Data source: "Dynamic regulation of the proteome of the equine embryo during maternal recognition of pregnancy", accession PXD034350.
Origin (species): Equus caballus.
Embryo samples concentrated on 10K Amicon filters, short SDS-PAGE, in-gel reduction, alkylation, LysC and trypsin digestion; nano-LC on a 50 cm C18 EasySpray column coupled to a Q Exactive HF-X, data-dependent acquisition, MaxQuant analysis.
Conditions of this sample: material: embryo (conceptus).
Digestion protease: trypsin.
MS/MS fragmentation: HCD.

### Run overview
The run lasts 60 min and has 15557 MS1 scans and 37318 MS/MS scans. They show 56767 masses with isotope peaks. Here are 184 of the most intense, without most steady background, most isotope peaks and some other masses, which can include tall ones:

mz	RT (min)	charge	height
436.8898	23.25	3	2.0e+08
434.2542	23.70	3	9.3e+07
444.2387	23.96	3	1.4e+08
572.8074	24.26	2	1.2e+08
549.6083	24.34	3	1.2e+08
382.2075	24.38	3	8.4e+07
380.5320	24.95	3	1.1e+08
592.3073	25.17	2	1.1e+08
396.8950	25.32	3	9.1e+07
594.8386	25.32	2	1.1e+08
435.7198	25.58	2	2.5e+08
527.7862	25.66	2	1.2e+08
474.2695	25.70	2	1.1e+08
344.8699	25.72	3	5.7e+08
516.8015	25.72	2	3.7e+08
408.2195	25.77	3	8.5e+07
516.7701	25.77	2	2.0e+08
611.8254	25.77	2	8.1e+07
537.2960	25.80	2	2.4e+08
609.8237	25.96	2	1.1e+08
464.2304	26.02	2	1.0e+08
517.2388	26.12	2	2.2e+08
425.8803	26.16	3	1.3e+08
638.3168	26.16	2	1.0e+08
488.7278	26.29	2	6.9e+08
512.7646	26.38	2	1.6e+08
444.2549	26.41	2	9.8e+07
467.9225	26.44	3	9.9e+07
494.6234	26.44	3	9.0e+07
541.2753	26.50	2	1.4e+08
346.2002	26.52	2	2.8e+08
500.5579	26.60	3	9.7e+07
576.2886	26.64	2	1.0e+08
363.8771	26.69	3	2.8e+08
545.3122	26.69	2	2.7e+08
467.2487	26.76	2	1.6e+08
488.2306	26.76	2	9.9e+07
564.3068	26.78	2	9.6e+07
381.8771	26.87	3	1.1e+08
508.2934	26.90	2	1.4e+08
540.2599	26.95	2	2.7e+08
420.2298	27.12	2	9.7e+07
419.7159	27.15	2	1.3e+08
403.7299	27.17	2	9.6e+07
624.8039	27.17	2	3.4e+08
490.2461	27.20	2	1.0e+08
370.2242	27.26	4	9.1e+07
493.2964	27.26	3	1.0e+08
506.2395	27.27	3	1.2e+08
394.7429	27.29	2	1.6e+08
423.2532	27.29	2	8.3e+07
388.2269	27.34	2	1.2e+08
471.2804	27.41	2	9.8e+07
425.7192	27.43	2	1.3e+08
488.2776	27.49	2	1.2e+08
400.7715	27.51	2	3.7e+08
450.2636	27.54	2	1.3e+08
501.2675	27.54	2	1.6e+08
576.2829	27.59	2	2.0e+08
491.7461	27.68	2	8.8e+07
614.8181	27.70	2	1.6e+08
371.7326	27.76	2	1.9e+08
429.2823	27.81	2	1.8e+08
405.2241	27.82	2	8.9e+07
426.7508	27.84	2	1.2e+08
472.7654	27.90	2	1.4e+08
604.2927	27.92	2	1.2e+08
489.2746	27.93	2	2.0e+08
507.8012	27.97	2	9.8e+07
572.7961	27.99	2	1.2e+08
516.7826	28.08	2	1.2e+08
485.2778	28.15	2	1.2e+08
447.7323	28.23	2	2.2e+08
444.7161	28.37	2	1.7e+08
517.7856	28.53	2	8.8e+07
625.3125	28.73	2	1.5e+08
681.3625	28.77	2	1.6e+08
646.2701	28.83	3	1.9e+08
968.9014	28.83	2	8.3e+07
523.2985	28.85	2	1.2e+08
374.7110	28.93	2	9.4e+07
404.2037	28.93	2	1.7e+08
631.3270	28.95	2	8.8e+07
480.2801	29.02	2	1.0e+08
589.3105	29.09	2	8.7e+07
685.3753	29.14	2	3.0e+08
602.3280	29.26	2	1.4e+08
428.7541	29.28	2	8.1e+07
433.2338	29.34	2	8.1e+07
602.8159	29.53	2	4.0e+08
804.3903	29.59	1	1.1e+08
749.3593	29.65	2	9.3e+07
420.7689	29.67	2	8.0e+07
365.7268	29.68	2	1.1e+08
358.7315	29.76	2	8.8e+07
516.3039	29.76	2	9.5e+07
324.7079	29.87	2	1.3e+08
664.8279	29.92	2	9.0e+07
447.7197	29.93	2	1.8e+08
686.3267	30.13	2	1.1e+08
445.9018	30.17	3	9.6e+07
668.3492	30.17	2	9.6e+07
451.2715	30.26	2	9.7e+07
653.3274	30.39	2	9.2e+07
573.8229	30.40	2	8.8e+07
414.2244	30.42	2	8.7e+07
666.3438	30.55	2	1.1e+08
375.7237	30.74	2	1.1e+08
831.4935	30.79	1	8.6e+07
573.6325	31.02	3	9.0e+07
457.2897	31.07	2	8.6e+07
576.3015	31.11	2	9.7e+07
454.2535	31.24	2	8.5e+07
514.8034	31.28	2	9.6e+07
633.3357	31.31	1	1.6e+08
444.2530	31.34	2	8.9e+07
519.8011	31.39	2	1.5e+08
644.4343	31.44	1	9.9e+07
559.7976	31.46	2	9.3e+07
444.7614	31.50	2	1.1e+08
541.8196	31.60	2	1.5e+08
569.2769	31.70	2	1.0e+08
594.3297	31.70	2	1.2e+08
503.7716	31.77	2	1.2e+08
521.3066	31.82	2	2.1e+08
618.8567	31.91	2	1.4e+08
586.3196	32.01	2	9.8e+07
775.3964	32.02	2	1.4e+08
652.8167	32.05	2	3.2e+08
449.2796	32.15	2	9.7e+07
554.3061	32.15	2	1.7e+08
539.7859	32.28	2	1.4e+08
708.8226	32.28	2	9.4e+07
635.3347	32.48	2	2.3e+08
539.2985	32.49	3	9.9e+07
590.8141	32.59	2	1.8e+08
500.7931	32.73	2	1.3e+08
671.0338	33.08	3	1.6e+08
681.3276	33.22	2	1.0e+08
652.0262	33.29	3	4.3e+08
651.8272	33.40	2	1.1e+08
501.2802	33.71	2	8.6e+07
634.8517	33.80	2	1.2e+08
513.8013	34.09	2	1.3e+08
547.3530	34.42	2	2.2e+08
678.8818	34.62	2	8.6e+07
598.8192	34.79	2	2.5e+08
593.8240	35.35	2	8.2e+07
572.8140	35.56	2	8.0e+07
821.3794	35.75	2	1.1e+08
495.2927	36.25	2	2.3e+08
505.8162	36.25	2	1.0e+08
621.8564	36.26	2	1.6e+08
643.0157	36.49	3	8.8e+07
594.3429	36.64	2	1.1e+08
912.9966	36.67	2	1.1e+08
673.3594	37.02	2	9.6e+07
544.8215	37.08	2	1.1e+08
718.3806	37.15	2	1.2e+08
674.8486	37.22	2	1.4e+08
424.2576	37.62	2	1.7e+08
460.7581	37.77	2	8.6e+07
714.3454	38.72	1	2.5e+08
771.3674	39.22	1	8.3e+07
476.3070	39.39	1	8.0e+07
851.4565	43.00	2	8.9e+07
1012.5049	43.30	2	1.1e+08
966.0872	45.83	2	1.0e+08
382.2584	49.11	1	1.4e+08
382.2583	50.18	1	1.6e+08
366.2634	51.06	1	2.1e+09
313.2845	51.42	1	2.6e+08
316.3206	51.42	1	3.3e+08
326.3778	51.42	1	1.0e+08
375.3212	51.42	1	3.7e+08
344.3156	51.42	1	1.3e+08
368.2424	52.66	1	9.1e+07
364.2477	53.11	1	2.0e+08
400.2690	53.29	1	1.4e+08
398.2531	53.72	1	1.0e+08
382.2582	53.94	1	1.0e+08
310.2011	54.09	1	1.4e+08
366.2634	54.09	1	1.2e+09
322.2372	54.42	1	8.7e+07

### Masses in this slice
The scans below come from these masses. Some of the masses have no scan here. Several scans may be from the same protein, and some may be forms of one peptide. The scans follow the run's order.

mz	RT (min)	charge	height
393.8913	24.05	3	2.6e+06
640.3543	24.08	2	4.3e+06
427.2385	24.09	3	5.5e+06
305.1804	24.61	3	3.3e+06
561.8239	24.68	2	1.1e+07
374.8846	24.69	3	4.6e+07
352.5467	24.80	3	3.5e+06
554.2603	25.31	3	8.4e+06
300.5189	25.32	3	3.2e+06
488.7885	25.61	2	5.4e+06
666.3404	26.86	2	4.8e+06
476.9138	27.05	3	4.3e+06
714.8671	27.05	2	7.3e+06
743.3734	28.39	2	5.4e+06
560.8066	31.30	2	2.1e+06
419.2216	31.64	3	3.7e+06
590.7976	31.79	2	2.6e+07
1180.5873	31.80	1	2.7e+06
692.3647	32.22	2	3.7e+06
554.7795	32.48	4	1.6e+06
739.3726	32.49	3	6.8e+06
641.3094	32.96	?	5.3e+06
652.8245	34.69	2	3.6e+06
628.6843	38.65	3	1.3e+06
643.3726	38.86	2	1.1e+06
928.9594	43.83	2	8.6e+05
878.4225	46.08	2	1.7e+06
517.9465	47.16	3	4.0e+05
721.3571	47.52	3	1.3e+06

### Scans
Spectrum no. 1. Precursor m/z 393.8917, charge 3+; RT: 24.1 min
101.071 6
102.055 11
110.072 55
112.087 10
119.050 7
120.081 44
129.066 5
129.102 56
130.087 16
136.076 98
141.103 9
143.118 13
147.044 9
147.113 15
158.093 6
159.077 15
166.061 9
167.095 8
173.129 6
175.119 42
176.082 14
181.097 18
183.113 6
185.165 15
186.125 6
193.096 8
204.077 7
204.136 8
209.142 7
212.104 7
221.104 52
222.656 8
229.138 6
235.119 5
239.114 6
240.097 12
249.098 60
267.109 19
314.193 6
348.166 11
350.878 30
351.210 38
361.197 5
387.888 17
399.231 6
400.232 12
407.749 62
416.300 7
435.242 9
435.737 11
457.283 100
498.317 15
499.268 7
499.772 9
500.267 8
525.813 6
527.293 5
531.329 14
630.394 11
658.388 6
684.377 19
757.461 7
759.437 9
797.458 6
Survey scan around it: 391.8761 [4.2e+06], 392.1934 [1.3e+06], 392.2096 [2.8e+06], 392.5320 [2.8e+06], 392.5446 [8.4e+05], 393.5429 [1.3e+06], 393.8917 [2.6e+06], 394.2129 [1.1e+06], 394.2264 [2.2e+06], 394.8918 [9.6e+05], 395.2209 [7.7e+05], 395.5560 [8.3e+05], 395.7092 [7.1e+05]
Ion assignments: {"175.119": "y1 +R", "222.656": "y3++ +LR", "351.210": "y5++ +E(cam)A", "407.749": "y6++ +I", "457.283": "y7++ +V", "525.813": "y8++ +H", "350.878": "y8+++", "267.109": "b2 +EH", "158.093": "y1-NH3", "314.193": "y2-NH3", "498.317": "y4-NH3", "684.377": "y5-NH3", "797.458": "y6-NH3", "399.231": "y6-NH3++", "249.098": "b2-H2O", "348.166": "b3-H2O", "102.055": "a1", "239.114": "a2", "387.888": "p-H2O+++", "527.293": "internal E(cam)ALR", "110.072": "immonium H", "112.087": "immonium R-NH3"}
Shortlist:
1. EHVIE(cam)ALRR (75%)
2. another sequence or form (25%)
Protein: Ribosomal protein L10 (RPL10, F7AYR2), if the peptide is right

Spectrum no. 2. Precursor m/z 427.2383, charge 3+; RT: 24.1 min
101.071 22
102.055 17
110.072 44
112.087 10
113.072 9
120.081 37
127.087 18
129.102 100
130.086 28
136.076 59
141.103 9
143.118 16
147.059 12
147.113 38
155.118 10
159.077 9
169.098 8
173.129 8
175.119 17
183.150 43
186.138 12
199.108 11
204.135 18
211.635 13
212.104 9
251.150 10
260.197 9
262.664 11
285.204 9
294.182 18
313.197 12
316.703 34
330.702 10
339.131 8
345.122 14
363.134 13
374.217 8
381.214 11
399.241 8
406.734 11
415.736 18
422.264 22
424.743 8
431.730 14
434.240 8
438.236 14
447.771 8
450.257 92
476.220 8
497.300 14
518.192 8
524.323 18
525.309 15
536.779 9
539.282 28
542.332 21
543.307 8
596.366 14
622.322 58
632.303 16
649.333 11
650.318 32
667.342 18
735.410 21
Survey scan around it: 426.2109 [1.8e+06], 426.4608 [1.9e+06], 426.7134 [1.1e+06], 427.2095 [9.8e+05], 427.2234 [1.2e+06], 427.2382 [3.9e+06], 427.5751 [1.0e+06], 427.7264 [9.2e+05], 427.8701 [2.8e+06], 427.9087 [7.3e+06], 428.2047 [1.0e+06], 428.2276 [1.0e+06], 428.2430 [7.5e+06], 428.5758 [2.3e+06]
Ion assignments: {"147.113": "y1 +K", "294.182": "y2 +F", "381.214": "y3 +S", "438.236": "y4 +G", "539.282": "y5 +T", "667.342": "y6 +Q", "542.332": "b5", "129.102": "y1-H2O", "130.086": "y1-NH3", "649.333": "y6-H2O", "650.318": "y6-NH3", "524.323": "b5-H2O", "525.309": "b5-NH3", "262.664": "b5-H2O++", "101.071": "immonium Q", "120.081": "immonium F"}
Shortlist:
1. KIVNSAQTGSFK (99%)
Protein: ATP synthase subunit (F7BYD1)

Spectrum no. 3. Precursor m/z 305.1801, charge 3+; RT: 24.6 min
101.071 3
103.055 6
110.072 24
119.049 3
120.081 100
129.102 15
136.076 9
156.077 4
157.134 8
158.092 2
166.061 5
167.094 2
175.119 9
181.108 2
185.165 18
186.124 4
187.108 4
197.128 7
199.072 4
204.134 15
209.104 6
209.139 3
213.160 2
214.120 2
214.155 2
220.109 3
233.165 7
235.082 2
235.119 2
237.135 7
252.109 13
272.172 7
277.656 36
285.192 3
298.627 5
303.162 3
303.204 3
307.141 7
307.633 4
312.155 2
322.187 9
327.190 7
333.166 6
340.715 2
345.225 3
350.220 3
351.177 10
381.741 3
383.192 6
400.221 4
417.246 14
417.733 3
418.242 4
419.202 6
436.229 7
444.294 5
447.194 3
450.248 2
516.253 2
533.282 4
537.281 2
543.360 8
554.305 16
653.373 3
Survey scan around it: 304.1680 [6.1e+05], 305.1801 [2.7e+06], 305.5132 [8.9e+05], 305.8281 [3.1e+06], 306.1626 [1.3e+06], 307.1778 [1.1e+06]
Ion assignments: -
Shortlist: no reliable match

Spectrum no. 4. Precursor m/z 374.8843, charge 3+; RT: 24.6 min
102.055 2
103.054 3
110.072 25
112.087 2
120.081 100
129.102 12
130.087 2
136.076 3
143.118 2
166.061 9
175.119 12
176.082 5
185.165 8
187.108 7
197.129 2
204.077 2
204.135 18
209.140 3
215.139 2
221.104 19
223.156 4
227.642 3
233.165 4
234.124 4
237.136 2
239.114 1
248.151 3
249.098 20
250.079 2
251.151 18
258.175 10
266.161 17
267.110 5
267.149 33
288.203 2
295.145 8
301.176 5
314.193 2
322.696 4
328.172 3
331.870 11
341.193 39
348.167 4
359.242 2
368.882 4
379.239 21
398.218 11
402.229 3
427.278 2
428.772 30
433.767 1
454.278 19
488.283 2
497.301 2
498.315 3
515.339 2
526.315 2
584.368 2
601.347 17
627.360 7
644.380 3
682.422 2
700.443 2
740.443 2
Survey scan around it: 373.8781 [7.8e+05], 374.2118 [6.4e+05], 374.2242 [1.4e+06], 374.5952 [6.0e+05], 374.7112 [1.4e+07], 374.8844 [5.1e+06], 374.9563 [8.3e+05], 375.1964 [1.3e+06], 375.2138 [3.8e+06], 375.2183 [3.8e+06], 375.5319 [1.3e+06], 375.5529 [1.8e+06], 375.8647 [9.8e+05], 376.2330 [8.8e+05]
Ion assignments: {"175.119": "y1 +R", "515.339": "y4 +ALR", "258.175": "y4++", "644.380": "y5 +E", "322.696": "y5++", "379.239": "y6++ +I", "428.772": "y7++ +V", "497.301": "y8++ +H", "331.870": "y8+++", "267.110": "b2 +EH", "314.193": "y2-NH3", "427.278": "y3-NH3", "498.315": "y4-NH3", "627.360": "y5-NH3", "740.443": "y6-NH3", "249.098": "b2-H2O", "348.167": "b3-H2O", "102.055": "a1", "239.114": "a2", "368.882": "p-H2O+++", "110.072": "immonium H", "112.087": "immonium R-NH3"}
Shortlist:
1. EHVIEALRR (99%)
Protein: Ribosomal protein L10 (RPL10, F7AYR2)

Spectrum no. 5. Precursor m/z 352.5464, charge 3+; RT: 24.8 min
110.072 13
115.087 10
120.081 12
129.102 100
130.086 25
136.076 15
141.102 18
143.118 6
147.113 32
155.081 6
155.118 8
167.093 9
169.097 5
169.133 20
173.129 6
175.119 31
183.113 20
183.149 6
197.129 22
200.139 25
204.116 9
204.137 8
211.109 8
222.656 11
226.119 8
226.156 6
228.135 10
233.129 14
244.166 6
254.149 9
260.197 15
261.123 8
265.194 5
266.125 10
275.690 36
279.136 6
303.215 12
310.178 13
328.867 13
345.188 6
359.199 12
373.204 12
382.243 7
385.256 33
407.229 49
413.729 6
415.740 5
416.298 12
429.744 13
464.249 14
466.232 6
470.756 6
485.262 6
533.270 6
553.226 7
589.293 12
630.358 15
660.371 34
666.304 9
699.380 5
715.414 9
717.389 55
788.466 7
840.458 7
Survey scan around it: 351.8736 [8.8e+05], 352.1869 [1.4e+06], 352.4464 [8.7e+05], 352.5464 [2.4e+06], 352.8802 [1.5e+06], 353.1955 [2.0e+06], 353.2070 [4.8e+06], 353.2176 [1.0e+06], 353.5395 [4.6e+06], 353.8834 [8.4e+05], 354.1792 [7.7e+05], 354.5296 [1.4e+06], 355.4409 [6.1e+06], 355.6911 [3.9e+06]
Ion assignments: {"147.113": "y1 +K", "310.178": "y2 +Y", "407.229": "y3 +P", "204.116": "y3++", "660.371": "y6 +PGV", "788.466": "y7 +K", "328.867": "y9+++ +PV", "169.097": "b2 +AP", "129.102": "y1-H2O", "130.086": "y1-NH3", "141.102": "a2", "254.149": "internal PGV", "382.243": "internal VKPG", "136.076": "immonium Y"}
Shortlist:
1. APVKPGVPYK (99%)
Protein: NAD(P) transhydrogenase, mitochondrial (NNT, A0A3Q2HMT7)

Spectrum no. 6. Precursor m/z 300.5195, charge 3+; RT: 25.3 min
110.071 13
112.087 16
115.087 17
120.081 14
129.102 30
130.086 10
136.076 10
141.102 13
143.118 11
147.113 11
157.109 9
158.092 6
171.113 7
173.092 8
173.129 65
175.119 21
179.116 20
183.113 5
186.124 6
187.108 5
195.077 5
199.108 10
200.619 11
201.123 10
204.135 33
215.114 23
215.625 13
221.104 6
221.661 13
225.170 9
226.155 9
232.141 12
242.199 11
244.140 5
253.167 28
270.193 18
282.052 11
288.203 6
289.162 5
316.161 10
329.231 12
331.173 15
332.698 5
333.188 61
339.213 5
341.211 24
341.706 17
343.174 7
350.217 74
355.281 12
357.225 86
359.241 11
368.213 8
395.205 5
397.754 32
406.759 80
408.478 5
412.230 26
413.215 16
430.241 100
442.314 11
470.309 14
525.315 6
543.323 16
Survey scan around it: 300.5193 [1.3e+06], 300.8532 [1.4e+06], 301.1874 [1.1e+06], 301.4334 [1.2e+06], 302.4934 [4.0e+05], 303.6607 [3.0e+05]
Ion assignments: {"175.119": "y1 +R", "430.241": "y4 +ASP", "215.625": "y4++", "543.323": "y5 +L", "270.193": "b2 +RI", "357.225": "b3 +S", "179.116": "b3++", "470.309": "b4 +L", "157.109": "y1-H2O", "158.092": "y1-NH3", "412.230": "y4-H2O", "413.215": "y4-NH3", "525.315": "y5-H2O", "253.167": "b2-NH3", "339.213": "b3-H2O", "242.199": "a2", "329.231": "a3", "442.314": "a4", "112.087": "immonium R-NH3"}
Shortlist:
1. RISLASPR (90%)
Protein: Lipopolysaccharide-responsive and beige-like anchor protein (LRBA, F6R9A3)

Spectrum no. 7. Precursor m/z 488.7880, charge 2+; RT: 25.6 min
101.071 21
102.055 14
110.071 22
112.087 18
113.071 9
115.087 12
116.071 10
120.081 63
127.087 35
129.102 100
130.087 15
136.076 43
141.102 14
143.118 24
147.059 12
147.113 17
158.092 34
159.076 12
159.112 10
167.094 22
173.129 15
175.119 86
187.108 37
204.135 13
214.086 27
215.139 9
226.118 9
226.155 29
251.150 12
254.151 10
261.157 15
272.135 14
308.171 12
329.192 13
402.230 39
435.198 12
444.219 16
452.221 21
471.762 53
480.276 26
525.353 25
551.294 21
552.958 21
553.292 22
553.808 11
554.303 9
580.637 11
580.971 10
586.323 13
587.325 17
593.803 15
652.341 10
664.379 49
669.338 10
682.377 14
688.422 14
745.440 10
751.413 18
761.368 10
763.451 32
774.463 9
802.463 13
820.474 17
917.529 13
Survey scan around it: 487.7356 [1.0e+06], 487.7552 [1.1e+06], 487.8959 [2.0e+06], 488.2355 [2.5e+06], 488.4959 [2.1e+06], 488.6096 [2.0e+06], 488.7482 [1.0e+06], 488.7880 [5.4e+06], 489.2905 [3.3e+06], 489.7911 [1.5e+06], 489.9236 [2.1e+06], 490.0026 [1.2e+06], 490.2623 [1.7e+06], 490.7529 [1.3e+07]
Ion assignments: {"175.119": "y1 +R", "452.221": "y4 +YGG", "551.294": "y5 +V", "664.379": "y6 +L", "763.451": "y7 +V", "525.353": "b4", "688.422": "b5 +Y", "745.440": "b6 +G", "802.463": "b7 +G", "158.092": "y1-NH3", "272.135": "y3-NH3", "435.198": "y4-NH3", "774.463": "a7", "480.276": "p-NH3++", "112.087": "immonium R-NH3", "136.076": "immonium Y"}
Shortlist:
1. (cam)-RVLVYGGR (65%)
2. another sequence or form (35%)
Protein: Dihydropteridine reductase (QDPR, F7DL71), if the peptide is right

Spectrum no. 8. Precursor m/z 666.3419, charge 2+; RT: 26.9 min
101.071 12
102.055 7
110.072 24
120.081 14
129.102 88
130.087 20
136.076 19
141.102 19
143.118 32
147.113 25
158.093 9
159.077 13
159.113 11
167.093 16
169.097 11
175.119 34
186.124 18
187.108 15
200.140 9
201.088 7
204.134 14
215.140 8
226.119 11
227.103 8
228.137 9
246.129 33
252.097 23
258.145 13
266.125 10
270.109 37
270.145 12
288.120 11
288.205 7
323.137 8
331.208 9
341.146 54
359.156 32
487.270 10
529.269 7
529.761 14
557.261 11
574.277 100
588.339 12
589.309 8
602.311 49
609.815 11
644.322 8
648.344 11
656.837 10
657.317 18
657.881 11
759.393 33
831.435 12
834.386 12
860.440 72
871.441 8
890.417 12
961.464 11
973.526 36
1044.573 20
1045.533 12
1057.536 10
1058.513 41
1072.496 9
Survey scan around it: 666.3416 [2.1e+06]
Ion assignments: -
Shortlist: no peptide assigned

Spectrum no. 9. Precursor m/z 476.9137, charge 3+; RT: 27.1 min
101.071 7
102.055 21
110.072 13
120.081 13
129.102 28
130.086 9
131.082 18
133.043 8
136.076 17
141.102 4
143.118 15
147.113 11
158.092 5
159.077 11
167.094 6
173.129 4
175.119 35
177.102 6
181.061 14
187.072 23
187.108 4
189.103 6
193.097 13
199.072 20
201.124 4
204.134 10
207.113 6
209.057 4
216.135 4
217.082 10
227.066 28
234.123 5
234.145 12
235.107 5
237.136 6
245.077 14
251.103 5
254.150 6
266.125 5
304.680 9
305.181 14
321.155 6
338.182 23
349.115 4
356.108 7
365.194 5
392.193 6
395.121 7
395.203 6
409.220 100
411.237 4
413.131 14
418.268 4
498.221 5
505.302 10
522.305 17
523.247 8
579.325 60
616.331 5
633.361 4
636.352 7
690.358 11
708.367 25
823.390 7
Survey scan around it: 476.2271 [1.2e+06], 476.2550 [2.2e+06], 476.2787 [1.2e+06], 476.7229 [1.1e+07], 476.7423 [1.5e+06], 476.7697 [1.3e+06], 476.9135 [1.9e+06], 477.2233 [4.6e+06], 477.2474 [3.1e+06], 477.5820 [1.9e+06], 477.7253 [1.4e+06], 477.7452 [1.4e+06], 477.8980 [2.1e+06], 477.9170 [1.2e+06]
Ion assignments: {"147.113": "y1 +K", "234.145": "y2 +S", "305.181": "y3 +A", "418.268": "y4 +L", "505.302": "y5 +S", "633.361": "y6 +Q", "159.077": "b2 +SA", "395.203": "b4 +VH", "636.352": "b6 +QL", "129.102": "y1-H2O", "130.086": "y1-NH3", "216.135": "y2-H2O", "201.124": "y4-NH3++", "616.331": "y6-NH3", "189.103": "b4-H2O++", "131.082": "a2", "101.071": "immonium Q", "110.072": "immonium H", "133.043": "immonium C(cam)"}
Shortlist:
1. SAVHQLC(cam)QSLASK (99%)
Protein: Dihydropteridine reductase (QDPR, F7DL71)

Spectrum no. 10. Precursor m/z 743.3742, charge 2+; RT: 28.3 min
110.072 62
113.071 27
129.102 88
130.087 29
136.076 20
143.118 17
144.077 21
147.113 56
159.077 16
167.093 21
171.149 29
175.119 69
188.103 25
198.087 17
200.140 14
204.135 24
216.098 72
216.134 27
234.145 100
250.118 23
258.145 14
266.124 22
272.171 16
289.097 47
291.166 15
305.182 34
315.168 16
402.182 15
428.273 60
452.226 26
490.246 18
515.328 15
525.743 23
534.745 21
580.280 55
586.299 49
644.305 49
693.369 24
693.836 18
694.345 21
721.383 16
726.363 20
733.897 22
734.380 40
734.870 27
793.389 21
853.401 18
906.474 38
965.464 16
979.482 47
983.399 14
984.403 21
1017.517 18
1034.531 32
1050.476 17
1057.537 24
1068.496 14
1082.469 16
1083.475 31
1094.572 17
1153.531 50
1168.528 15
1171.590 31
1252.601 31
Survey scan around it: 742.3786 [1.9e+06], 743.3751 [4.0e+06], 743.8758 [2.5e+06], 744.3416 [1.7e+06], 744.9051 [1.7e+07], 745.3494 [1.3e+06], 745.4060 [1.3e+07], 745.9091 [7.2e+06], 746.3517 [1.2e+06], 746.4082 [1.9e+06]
Compared with scan 9, this peptide measures about 57.01 Da heavier. Shared peaks include that scan's y1, y2 and y3. Moved by the same mass: that scan's b2 to 216.098, b4 to 452.226, b6 to 693.369.
Ion assignments: {"147.113": "y1 +K", "234.145": "y2 +S", "305.182": "y3 +A", "793.389": "y7", "906.474": "y8 +L", "1034.531": "y9 +Q", "1171.590": "y10 +H", "586.299": "y10++", "216.098": "b2 +(cam)-SA", "315.168": "b3 +V", "452.226": "b4 +H", "580.280": "b5 +Q", "693.369": "b6 +L", "853.401": "b7 +C(cam)", "1068.496": "b9 +QS", "534.745": "b9++", "1252.601": "b11 +LA", "129.102": "y1-H2O", "130.087": "y1-NH3", "216.134": "y2-H2O", "198.087": "b2-H2O", "1050.476": "b9-H2O", "525.743": "b9-H2O++", "188.103": "a2", "734.380": "p-H2O++", "734.870": "p-NH3++", "159.077": "internal AS", "266.124": "internal HQ", "289.097": "internal C(cam)Q", "402.182": "internal QLC(cam)", "110.072": "immonium H"}
Shortlist:
1. (cam)-SAVHQLC(cam)QSLASK (60%)
2. another sequence or form (40%)
Protein: Dihydropteridine reductase (QDPR, F7DL71), if the peptide is right

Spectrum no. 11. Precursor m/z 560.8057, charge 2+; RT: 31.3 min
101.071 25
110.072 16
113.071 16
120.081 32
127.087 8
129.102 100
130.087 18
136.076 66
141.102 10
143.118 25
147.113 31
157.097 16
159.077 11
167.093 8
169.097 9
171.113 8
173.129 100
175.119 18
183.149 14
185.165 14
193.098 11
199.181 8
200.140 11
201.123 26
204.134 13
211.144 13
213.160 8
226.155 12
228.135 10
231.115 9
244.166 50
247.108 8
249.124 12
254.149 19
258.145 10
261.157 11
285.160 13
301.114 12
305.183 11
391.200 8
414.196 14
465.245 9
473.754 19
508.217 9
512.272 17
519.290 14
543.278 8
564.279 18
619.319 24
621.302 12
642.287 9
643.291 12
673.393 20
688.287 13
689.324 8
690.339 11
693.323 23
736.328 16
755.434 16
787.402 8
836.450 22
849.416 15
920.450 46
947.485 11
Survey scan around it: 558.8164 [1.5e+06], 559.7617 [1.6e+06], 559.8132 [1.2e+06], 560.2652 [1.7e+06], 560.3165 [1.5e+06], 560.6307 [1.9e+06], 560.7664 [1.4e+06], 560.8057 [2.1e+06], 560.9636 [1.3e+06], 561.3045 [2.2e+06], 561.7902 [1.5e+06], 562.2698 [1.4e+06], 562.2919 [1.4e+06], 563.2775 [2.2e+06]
Ion assignments: {"147.113": "y1 +K", "673.393": "y5", "836.450": "y6 +Y", "157.097": "b2 +GV", "285.160": "b3 +Q", "130.087": "y1-NH3", "543.278": "y4-NH3", "947.485": "y7-NH3", "473.754": "y7-H2O++", "129.102": "a2", "391.200": "internal VQY", "414.196": "internal LNE(cam)", "101.071": "immonium Q", "136.076": "immonium Y"}
Shortlist:
1. GVQYLNE(cam)IK (65%)
2. another sequence or form (35%)
Protein: Elongation factor 2 (EEF2, F6UUS3), if the peptide is right

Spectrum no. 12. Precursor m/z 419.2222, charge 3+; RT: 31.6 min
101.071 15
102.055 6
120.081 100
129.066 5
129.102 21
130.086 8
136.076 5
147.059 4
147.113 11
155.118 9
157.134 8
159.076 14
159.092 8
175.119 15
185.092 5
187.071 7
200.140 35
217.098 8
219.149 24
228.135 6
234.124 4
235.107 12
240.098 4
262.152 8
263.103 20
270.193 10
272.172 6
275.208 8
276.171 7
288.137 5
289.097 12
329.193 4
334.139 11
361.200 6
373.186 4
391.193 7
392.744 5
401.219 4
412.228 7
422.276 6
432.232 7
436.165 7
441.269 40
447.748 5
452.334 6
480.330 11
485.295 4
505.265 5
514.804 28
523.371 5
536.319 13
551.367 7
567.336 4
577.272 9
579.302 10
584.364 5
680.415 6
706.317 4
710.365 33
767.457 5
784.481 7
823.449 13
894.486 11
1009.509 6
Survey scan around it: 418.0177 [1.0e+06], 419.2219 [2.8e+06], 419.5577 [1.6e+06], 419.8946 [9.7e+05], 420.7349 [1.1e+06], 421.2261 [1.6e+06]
Ion assignments: -
Shortlist: unassigned

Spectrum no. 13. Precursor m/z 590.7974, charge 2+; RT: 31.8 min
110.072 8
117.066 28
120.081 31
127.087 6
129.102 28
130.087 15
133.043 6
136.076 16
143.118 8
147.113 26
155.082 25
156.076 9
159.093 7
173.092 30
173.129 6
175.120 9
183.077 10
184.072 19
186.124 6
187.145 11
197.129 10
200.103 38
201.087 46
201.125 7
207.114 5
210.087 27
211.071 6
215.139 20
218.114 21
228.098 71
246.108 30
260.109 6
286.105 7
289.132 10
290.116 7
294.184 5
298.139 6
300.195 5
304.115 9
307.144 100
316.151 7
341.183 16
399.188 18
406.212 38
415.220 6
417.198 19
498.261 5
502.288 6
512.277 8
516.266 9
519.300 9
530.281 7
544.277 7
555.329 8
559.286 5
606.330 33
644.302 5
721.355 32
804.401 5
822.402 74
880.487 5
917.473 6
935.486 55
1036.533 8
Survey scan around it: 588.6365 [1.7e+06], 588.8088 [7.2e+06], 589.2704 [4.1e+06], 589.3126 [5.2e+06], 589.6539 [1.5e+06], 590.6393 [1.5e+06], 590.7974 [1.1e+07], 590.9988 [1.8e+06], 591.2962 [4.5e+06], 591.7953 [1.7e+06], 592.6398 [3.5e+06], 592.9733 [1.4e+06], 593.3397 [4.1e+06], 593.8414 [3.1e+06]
Ion assignments: {"147.113": "y1 +K", "307.144": "y2 +C(cam)", "406.212": "y3 +V", "519.300": "y4 +L", "606.330": "y5 +S", "721.355": "y6 +D", "822.402": "y7 +T", "935.486": "y8 +L", "1036.533": "y9 +T", "246.108": "b2 +(cam)-ST", "129.102": "y1-H2O", "130.087": "y1-NH3", "289.132": "y2-H2O", "290.116": "y2-NH3", "917.473": "y8-H2O", "228.098": "b2-H2O", "341.183": "b3-H2O", "117.066": "a1", "218.114": "a2", "173.129": "internal SL-CO", "187.145": "internal TL-CO", "197.129": "internal TL-H2O", "201.125": "internal SL", "215.139": "internal TL", "260.109": "internal VC(cam)", "286.105": "internal TDS-H2O", "298.139": "internal DSL-H2O", "304.115": "internal TDS", "316.151": "internal DSL", "415.220": "internal DSLV", "417.198": "internal LTDS", "133.043": "immonium C(cam)"}
Shortlist:
1. (cam)-STLTDSLVC(cam)K (85%)
2. another sequence or form (15%)
Protein: Elongation factor 2 (EEF2, F6UUS3)

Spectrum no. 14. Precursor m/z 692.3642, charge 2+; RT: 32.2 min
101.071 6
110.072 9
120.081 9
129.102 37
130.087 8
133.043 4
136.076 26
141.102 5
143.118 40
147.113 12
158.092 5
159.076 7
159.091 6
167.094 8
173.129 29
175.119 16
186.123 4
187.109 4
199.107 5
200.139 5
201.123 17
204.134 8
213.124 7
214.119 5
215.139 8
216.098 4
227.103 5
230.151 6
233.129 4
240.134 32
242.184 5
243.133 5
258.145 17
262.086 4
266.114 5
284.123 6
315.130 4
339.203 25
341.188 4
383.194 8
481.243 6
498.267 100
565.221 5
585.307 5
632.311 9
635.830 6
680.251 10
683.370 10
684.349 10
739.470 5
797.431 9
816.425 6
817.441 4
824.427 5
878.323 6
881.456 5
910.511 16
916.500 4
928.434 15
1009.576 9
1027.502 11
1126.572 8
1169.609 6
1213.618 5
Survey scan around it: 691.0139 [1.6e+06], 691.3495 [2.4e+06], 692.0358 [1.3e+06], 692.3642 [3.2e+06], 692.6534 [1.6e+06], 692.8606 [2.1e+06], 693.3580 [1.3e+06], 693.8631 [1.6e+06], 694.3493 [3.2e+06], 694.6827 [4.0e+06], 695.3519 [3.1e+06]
Ion assignments: {"175.119": "y1 +R", "498.267": "y4 +PPE", "928.434": "y8", "1027.502": "y9 +V", "1126.572": "y10 +V", "1213.618": "y11 +S", "258.145": "b2 +(cam)-LS", "158.092": "y1-NH3", "481.243": "y4-NH3", "240.134": "b2-H2O", "339.203": "b3-H2O", "143.118": "a1", "230.151": "a2", "187.109": "internal SV", "199.107": "internal PE-CO", "227.103": "internal PE"}
Shortlist:
1. (cam)-LSVVSVEDPPER (35%)
2. another sequence or form (65%)
Protein: Electron transfer flavoprotein subunit beta (ETFB, A0A9L0SBU9), if the peptide is right

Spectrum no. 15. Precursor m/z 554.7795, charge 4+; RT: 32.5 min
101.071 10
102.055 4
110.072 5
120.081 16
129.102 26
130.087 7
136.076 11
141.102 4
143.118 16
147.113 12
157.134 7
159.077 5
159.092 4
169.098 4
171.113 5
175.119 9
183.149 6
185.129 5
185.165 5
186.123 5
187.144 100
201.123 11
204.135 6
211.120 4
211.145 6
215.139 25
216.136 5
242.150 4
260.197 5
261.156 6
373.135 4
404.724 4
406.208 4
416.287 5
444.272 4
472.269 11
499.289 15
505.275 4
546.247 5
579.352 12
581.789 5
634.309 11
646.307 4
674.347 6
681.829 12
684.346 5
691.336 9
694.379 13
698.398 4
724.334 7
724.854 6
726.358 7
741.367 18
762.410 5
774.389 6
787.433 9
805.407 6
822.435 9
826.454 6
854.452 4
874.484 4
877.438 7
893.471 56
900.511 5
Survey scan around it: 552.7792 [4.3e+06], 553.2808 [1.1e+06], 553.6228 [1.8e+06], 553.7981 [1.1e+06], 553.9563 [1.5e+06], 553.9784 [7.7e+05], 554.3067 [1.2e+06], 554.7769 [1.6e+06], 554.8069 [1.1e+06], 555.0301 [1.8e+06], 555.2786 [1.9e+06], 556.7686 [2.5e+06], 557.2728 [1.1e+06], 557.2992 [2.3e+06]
Ion assignments: -
Shortlist: no peptide assigned

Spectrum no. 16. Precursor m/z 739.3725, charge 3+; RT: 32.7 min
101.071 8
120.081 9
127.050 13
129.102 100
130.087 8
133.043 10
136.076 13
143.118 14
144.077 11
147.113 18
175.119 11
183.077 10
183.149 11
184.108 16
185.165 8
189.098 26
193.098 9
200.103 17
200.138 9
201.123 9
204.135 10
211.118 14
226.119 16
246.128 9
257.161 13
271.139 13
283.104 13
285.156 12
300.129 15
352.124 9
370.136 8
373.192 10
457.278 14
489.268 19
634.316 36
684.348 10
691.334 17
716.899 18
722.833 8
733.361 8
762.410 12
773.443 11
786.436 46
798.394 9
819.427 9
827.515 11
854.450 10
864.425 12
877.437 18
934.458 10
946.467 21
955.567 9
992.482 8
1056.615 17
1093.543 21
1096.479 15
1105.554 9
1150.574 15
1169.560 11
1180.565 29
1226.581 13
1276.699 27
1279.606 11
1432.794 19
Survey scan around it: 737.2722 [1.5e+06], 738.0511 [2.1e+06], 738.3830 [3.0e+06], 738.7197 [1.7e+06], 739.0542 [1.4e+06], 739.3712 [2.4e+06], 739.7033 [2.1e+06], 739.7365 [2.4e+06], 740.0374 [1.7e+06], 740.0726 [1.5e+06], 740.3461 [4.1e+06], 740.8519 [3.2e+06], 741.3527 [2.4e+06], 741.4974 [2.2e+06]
Ion assignments: {"175.119": "y1 +R", "634.316": "y6", "762.410": "y7 +K", "877.437": "y8 +D", "1105.554": "y10 +DI", "684.348": "b6", "854.450": "b8 +GL", "1226.581": "b11 +AE(cam)D", "934.458": "b17++", "373.192": "y7-NH3++", "211.118": "b2-NH3", "1093.543": "b10-H2O", "733.361": "p-H2O+++", "120.081": "immonium F"}
Shortlist:
1. ARPFPDGLAE(cam)DIDKGEVSSR (30%)
2. another sequence or form (70%)
Protein: Elongation factor 2 (EEF2, F6UUS3), if the peptide is right

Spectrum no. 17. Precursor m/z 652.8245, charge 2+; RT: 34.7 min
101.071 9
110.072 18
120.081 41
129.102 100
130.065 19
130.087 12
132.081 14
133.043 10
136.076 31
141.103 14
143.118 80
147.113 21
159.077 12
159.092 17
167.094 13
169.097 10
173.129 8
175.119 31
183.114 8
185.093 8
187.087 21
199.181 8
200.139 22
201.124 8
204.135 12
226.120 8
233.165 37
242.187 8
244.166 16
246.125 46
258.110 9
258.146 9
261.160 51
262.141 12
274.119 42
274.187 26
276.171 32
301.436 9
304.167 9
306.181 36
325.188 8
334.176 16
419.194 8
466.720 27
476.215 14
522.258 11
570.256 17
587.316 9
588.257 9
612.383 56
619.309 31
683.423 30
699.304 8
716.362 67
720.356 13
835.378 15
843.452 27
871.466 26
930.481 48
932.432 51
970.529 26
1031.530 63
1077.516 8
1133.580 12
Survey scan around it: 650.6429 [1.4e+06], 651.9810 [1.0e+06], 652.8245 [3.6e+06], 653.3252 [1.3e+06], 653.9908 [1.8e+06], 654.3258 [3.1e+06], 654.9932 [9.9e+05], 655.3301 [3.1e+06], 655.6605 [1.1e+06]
Ion assignments: {"175.119": "y1 +R", "612.383": "y5", "683.423": "y6 +A", "843.452": "y7 +C(cam)", "930.481": "y8 +S", "1031.530": "y9 +T", "274.119": "b2 +SW", "246.125": "a2", "325.188": "internal PLN", "133.043": "immonium C(cam)", "159.092": "immonium W"}
Shortlist:
1. SWTSC(cam)APLNIR (99%)
Protein: Influenza virus NS1A binding protein (IVNS1ABP, A0A3Q2HBF2)

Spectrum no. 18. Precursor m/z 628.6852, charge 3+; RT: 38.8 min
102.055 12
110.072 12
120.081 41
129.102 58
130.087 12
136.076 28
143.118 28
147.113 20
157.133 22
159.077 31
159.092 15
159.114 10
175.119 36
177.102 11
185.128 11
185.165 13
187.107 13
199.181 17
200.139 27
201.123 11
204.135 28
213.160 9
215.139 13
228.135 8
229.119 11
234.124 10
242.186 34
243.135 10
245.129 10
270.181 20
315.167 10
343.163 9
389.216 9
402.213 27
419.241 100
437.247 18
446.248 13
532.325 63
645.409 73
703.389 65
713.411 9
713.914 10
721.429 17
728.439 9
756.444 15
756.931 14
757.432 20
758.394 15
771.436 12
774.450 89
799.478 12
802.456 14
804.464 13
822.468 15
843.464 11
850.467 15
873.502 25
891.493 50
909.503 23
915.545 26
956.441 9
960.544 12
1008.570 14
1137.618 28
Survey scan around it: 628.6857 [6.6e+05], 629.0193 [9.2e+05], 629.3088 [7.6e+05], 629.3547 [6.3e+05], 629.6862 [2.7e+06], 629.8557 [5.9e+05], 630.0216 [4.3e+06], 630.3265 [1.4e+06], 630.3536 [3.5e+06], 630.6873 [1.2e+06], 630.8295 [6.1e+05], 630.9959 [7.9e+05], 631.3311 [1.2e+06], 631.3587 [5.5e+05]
Ion assignments: -
Shortlist: no peptide assigned

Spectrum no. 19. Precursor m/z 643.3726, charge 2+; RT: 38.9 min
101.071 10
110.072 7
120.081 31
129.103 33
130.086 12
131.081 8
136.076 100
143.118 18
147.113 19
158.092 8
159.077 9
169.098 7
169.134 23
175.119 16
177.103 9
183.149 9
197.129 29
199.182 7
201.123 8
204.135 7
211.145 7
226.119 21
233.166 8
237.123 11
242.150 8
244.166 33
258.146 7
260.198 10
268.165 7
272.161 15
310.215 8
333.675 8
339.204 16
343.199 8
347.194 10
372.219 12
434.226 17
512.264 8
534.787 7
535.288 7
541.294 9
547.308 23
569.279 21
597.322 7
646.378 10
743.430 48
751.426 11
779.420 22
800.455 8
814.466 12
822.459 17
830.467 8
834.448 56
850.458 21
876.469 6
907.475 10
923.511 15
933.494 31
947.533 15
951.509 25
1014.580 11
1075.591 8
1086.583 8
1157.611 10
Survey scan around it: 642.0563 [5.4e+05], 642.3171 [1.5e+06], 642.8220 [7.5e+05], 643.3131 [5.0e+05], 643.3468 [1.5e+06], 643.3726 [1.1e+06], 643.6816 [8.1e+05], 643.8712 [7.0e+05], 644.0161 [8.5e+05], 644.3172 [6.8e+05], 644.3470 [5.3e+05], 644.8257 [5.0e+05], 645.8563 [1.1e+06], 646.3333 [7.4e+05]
Ion assignments: {"147.113": "y1 +K", "347.194": "y3 +AE", "830.467": "y7", "1014.580": "y9 +AI", "159.077": "b1 +(cam)-T", "272.161": "b2 +L", "343.199": "b3 +A", "129.103": "y1-H2O", "130.086": "y1-NH3", "258.146": "y2-H2O", "131.081": "a1", "244.166": "a2", "101.071": "immonium Q"}
Shortlist:
1. (cam)-TLAILQIEAEK (35%)
2. LPQLPITNFSR (15%)
3. another sequence or form (50%)
Different peptides fit this precursor.
Protein: NADH dehydrogenase [ubiquinone] 1 beta subcomplex subunit 5, mitochondrial (NDUFB5, F7CB31), if the peptide is right

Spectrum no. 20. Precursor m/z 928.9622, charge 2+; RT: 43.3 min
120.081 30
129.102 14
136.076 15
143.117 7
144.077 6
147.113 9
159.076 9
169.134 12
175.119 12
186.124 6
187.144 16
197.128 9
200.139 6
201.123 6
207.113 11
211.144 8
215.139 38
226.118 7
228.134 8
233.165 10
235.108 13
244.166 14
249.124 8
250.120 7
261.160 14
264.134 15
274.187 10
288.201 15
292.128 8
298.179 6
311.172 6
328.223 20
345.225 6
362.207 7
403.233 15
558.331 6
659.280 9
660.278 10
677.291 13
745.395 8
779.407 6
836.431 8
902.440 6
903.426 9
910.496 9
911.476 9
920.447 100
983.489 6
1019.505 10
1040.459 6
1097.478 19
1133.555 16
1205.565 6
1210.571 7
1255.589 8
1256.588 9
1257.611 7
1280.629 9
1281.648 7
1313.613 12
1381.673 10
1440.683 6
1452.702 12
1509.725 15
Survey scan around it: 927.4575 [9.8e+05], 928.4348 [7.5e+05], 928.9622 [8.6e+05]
Ion assignments: -
Shortlist: none found

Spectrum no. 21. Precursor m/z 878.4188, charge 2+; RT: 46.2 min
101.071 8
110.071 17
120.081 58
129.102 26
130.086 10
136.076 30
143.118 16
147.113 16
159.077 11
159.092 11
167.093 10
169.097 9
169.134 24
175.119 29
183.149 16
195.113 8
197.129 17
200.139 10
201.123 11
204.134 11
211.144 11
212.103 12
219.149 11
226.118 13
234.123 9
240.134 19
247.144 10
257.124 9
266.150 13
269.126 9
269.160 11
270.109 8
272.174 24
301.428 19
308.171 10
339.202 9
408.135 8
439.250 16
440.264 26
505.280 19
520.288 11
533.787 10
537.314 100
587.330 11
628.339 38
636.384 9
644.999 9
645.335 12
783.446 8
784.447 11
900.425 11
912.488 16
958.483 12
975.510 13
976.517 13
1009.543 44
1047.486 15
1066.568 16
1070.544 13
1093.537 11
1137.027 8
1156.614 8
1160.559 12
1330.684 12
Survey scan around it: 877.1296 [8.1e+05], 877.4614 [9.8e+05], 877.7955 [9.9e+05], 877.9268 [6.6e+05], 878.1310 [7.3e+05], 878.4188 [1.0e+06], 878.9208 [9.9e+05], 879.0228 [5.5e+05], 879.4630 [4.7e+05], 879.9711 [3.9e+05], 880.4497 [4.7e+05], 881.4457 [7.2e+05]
Ion assignments: {"175.119": "y1 +R", "900.425": "y7", "1047.486": "y8 +F", "1160.559": "y9 +L", "1330.684": "y11 +GL", "101.071": "immonium Q", "120.081": "immonium F", "136.076": "immonium Y"}
Shortlist:
1. DYFGLLFQENPEQR (85%)
2. another sequence or form (15%)
Protein: Protein 4.1 (EPB41L2, A0A3Q2LMX0)

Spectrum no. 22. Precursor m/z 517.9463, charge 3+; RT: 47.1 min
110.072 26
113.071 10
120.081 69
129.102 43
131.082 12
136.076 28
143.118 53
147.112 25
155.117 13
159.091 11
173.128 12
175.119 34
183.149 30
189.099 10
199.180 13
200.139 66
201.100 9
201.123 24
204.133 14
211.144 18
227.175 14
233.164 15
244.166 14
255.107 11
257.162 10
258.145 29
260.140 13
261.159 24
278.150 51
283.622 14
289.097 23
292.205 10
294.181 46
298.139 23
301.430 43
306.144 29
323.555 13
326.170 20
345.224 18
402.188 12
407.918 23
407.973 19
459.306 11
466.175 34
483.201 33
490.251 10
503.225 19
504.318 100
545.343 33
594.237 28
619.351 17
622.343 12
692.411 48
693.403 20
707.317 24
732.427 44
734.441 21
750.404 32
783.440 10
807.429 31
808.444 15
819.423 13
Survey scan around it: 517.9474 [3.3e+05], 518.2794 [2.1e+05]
Ion assignments: {"147.112": "y1 +K", "294.181": "y2 +F", "204.133": "y3++ +I", "504.318": "y4 +P", "732.427": "y6 +LD", "306.144": "b2 +(cam)-TF", "466.175": "b3 +C(cam)", "594.237": "b4 +Q", "707.317": "b5 +L", "129.102": "y1-H2O", "131.082": "a1", "278.150": "a2", "326.170": "internal LDP", "120.081": "immonium F"}
Shortlist:
1. (cam)-TFC(cam)QLILDPIFK (70%)
2. another sequence or form (30%)
Protein: Elongation factor 2 (EEF2, F6UUS3), if the peptide is right

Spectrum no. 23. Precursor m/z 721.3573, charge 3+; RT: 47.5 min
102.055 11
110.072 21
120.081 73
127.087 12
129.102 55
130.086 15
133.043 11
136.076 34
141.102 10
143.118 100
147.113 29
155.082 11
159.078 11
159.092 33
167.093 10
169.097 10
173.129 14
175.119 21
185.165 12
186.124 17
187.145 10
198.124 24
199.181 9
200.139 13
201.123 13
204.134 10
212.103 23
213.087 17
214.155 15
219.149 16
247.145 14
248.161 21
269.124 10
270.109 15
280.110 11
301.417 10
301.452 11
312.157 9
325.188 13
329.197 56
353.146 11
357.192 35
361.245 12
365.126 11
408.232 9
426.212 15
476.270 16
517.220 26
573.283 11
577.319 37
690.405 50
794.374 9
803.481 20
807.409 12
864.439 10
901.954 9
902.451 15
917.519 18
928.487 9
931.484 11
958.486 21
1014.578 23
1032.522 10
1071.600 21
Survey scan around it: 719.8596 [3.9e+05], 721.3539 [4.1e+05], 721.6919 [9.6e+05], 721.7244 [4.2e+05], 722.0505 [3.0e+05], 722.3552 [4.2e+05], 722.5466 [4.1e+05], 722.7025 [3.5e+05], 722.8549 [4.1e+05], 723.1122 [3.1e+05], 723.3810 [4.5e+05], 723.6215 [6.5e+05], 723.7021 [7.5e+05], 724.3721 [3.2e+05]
Ion assignments: {"147.113": "y1 +K", "248.161": "y2 +T", "361.245": "y3 +I", "476.270": "y4 +D", "577.319": "y5 +T", "690.405": "y6 +L", "803.481": "y7 +I", "917.519": "y8 +N", "1014.578": "y9 +P", "1071.600": "y10 +G", "357.192": "b2 +(cam)-IW", "517.220": "b3 +C(cam)", "129.102": "y1-H2O", "130.086": "y1-NH3", "143.118": "a1", "329.197": "a2", "127.087": "internal GP-CO", "155.082": "internal GP", "159.078": "internal GT", "212.103": "internal PN", "213.087": "internal PD", "269.124": "internal GPN", "270.109": "internal GPD", "325.188": "internal PNI", "365.126": "internal C(cam)FG", "120.081": "immonium F", "133.043": "immonium C(cam)", "159.092": "immonium W"}
Shortlist:
1. (cam)-IWC(cam)FGPDGTGPNILTDITK (70%)
2. another sequence or form (30%)
Protein: Elongation factor 2 (EEF2, F6UUS3), if the peptide is right

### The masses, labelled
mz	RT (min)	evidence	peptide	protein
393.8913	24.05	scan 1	EHVIE(cam)ALRR (uncertain)	RPL10, if the peptide is right
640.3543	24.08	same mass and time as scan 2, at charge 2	KIVNSAQTGSFK	ATP synthase subunit (F7BYD1)
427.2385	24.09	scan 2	KIVNSAQTGSFK	ATP synthase subunit (F7BYD1)
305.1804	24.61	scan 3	unknown	-
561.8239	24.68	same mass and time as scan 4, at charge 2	EHVIEALRR	RPL10
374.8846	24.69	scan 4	EHVIEALRR	RPL10
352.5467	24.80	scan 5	APVKPGVPYK	NNT
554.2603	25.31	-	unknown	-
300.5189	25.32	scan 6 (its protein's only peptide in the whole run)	RISLASPR	LRBA (rests on one peptide)
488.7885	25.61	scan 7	(cam)-RVLVYGGR (uncertain)	QDPR, if the peptide is right
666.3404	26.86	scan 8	unknown	-
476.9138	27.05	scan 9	SAVHQLC(cam)QSLASK	QDPR
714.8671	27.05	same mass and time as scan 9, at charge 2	SAVHQLC(cam)QSLASK	QDPR
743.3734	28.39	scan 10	(cam)-SAVHQLC(cam)QSLASK (uncertain)	QDPR, if the peptide is right
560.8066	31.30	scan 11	GVQYLNE(cam)IK (uncertain)	EEF2, if the peptide is right
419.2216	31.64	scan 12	unknown	-
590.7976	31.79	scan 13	(cam)-STLTDSLVC(cam)K	EEF2
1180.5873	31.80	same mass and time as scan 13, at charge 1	(cam)-STLTDSLVC(cam)K	EEF2
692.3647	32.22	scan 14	(cam)-LSVVSVEDPPER (only a guess)	ETFB, if the peptide is right
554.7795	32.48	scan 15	unknown	-
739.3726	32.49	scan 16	ARPFPDGLAE(cam)DIDKGEVSSR (only a guess)	EEF2, if the peptide is right
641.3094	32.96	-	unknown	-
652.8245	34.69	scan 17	SWTSC(cam)APLNIR	IVNS1ABP
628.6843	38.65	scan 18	unknown	-
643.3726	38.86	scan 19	(cam)-TLAILQIEAEK (only a guess)	NDUFB5, if the peptide is right
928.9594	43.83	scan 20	unknown	-
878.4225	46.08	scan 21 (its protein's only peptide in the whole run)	DYFGLLFQENPEQR	EPB41L2 (rests on one peptide)
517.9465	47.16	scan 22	(cam)-TFC(cam)QLILDPIFK (uncertain)	EEF2, if the peptide is right
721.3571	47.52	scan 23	(cam)-IWC(cam)FGPDGTGPNILTDITK (uncertain)	EEF2, if the peptide is right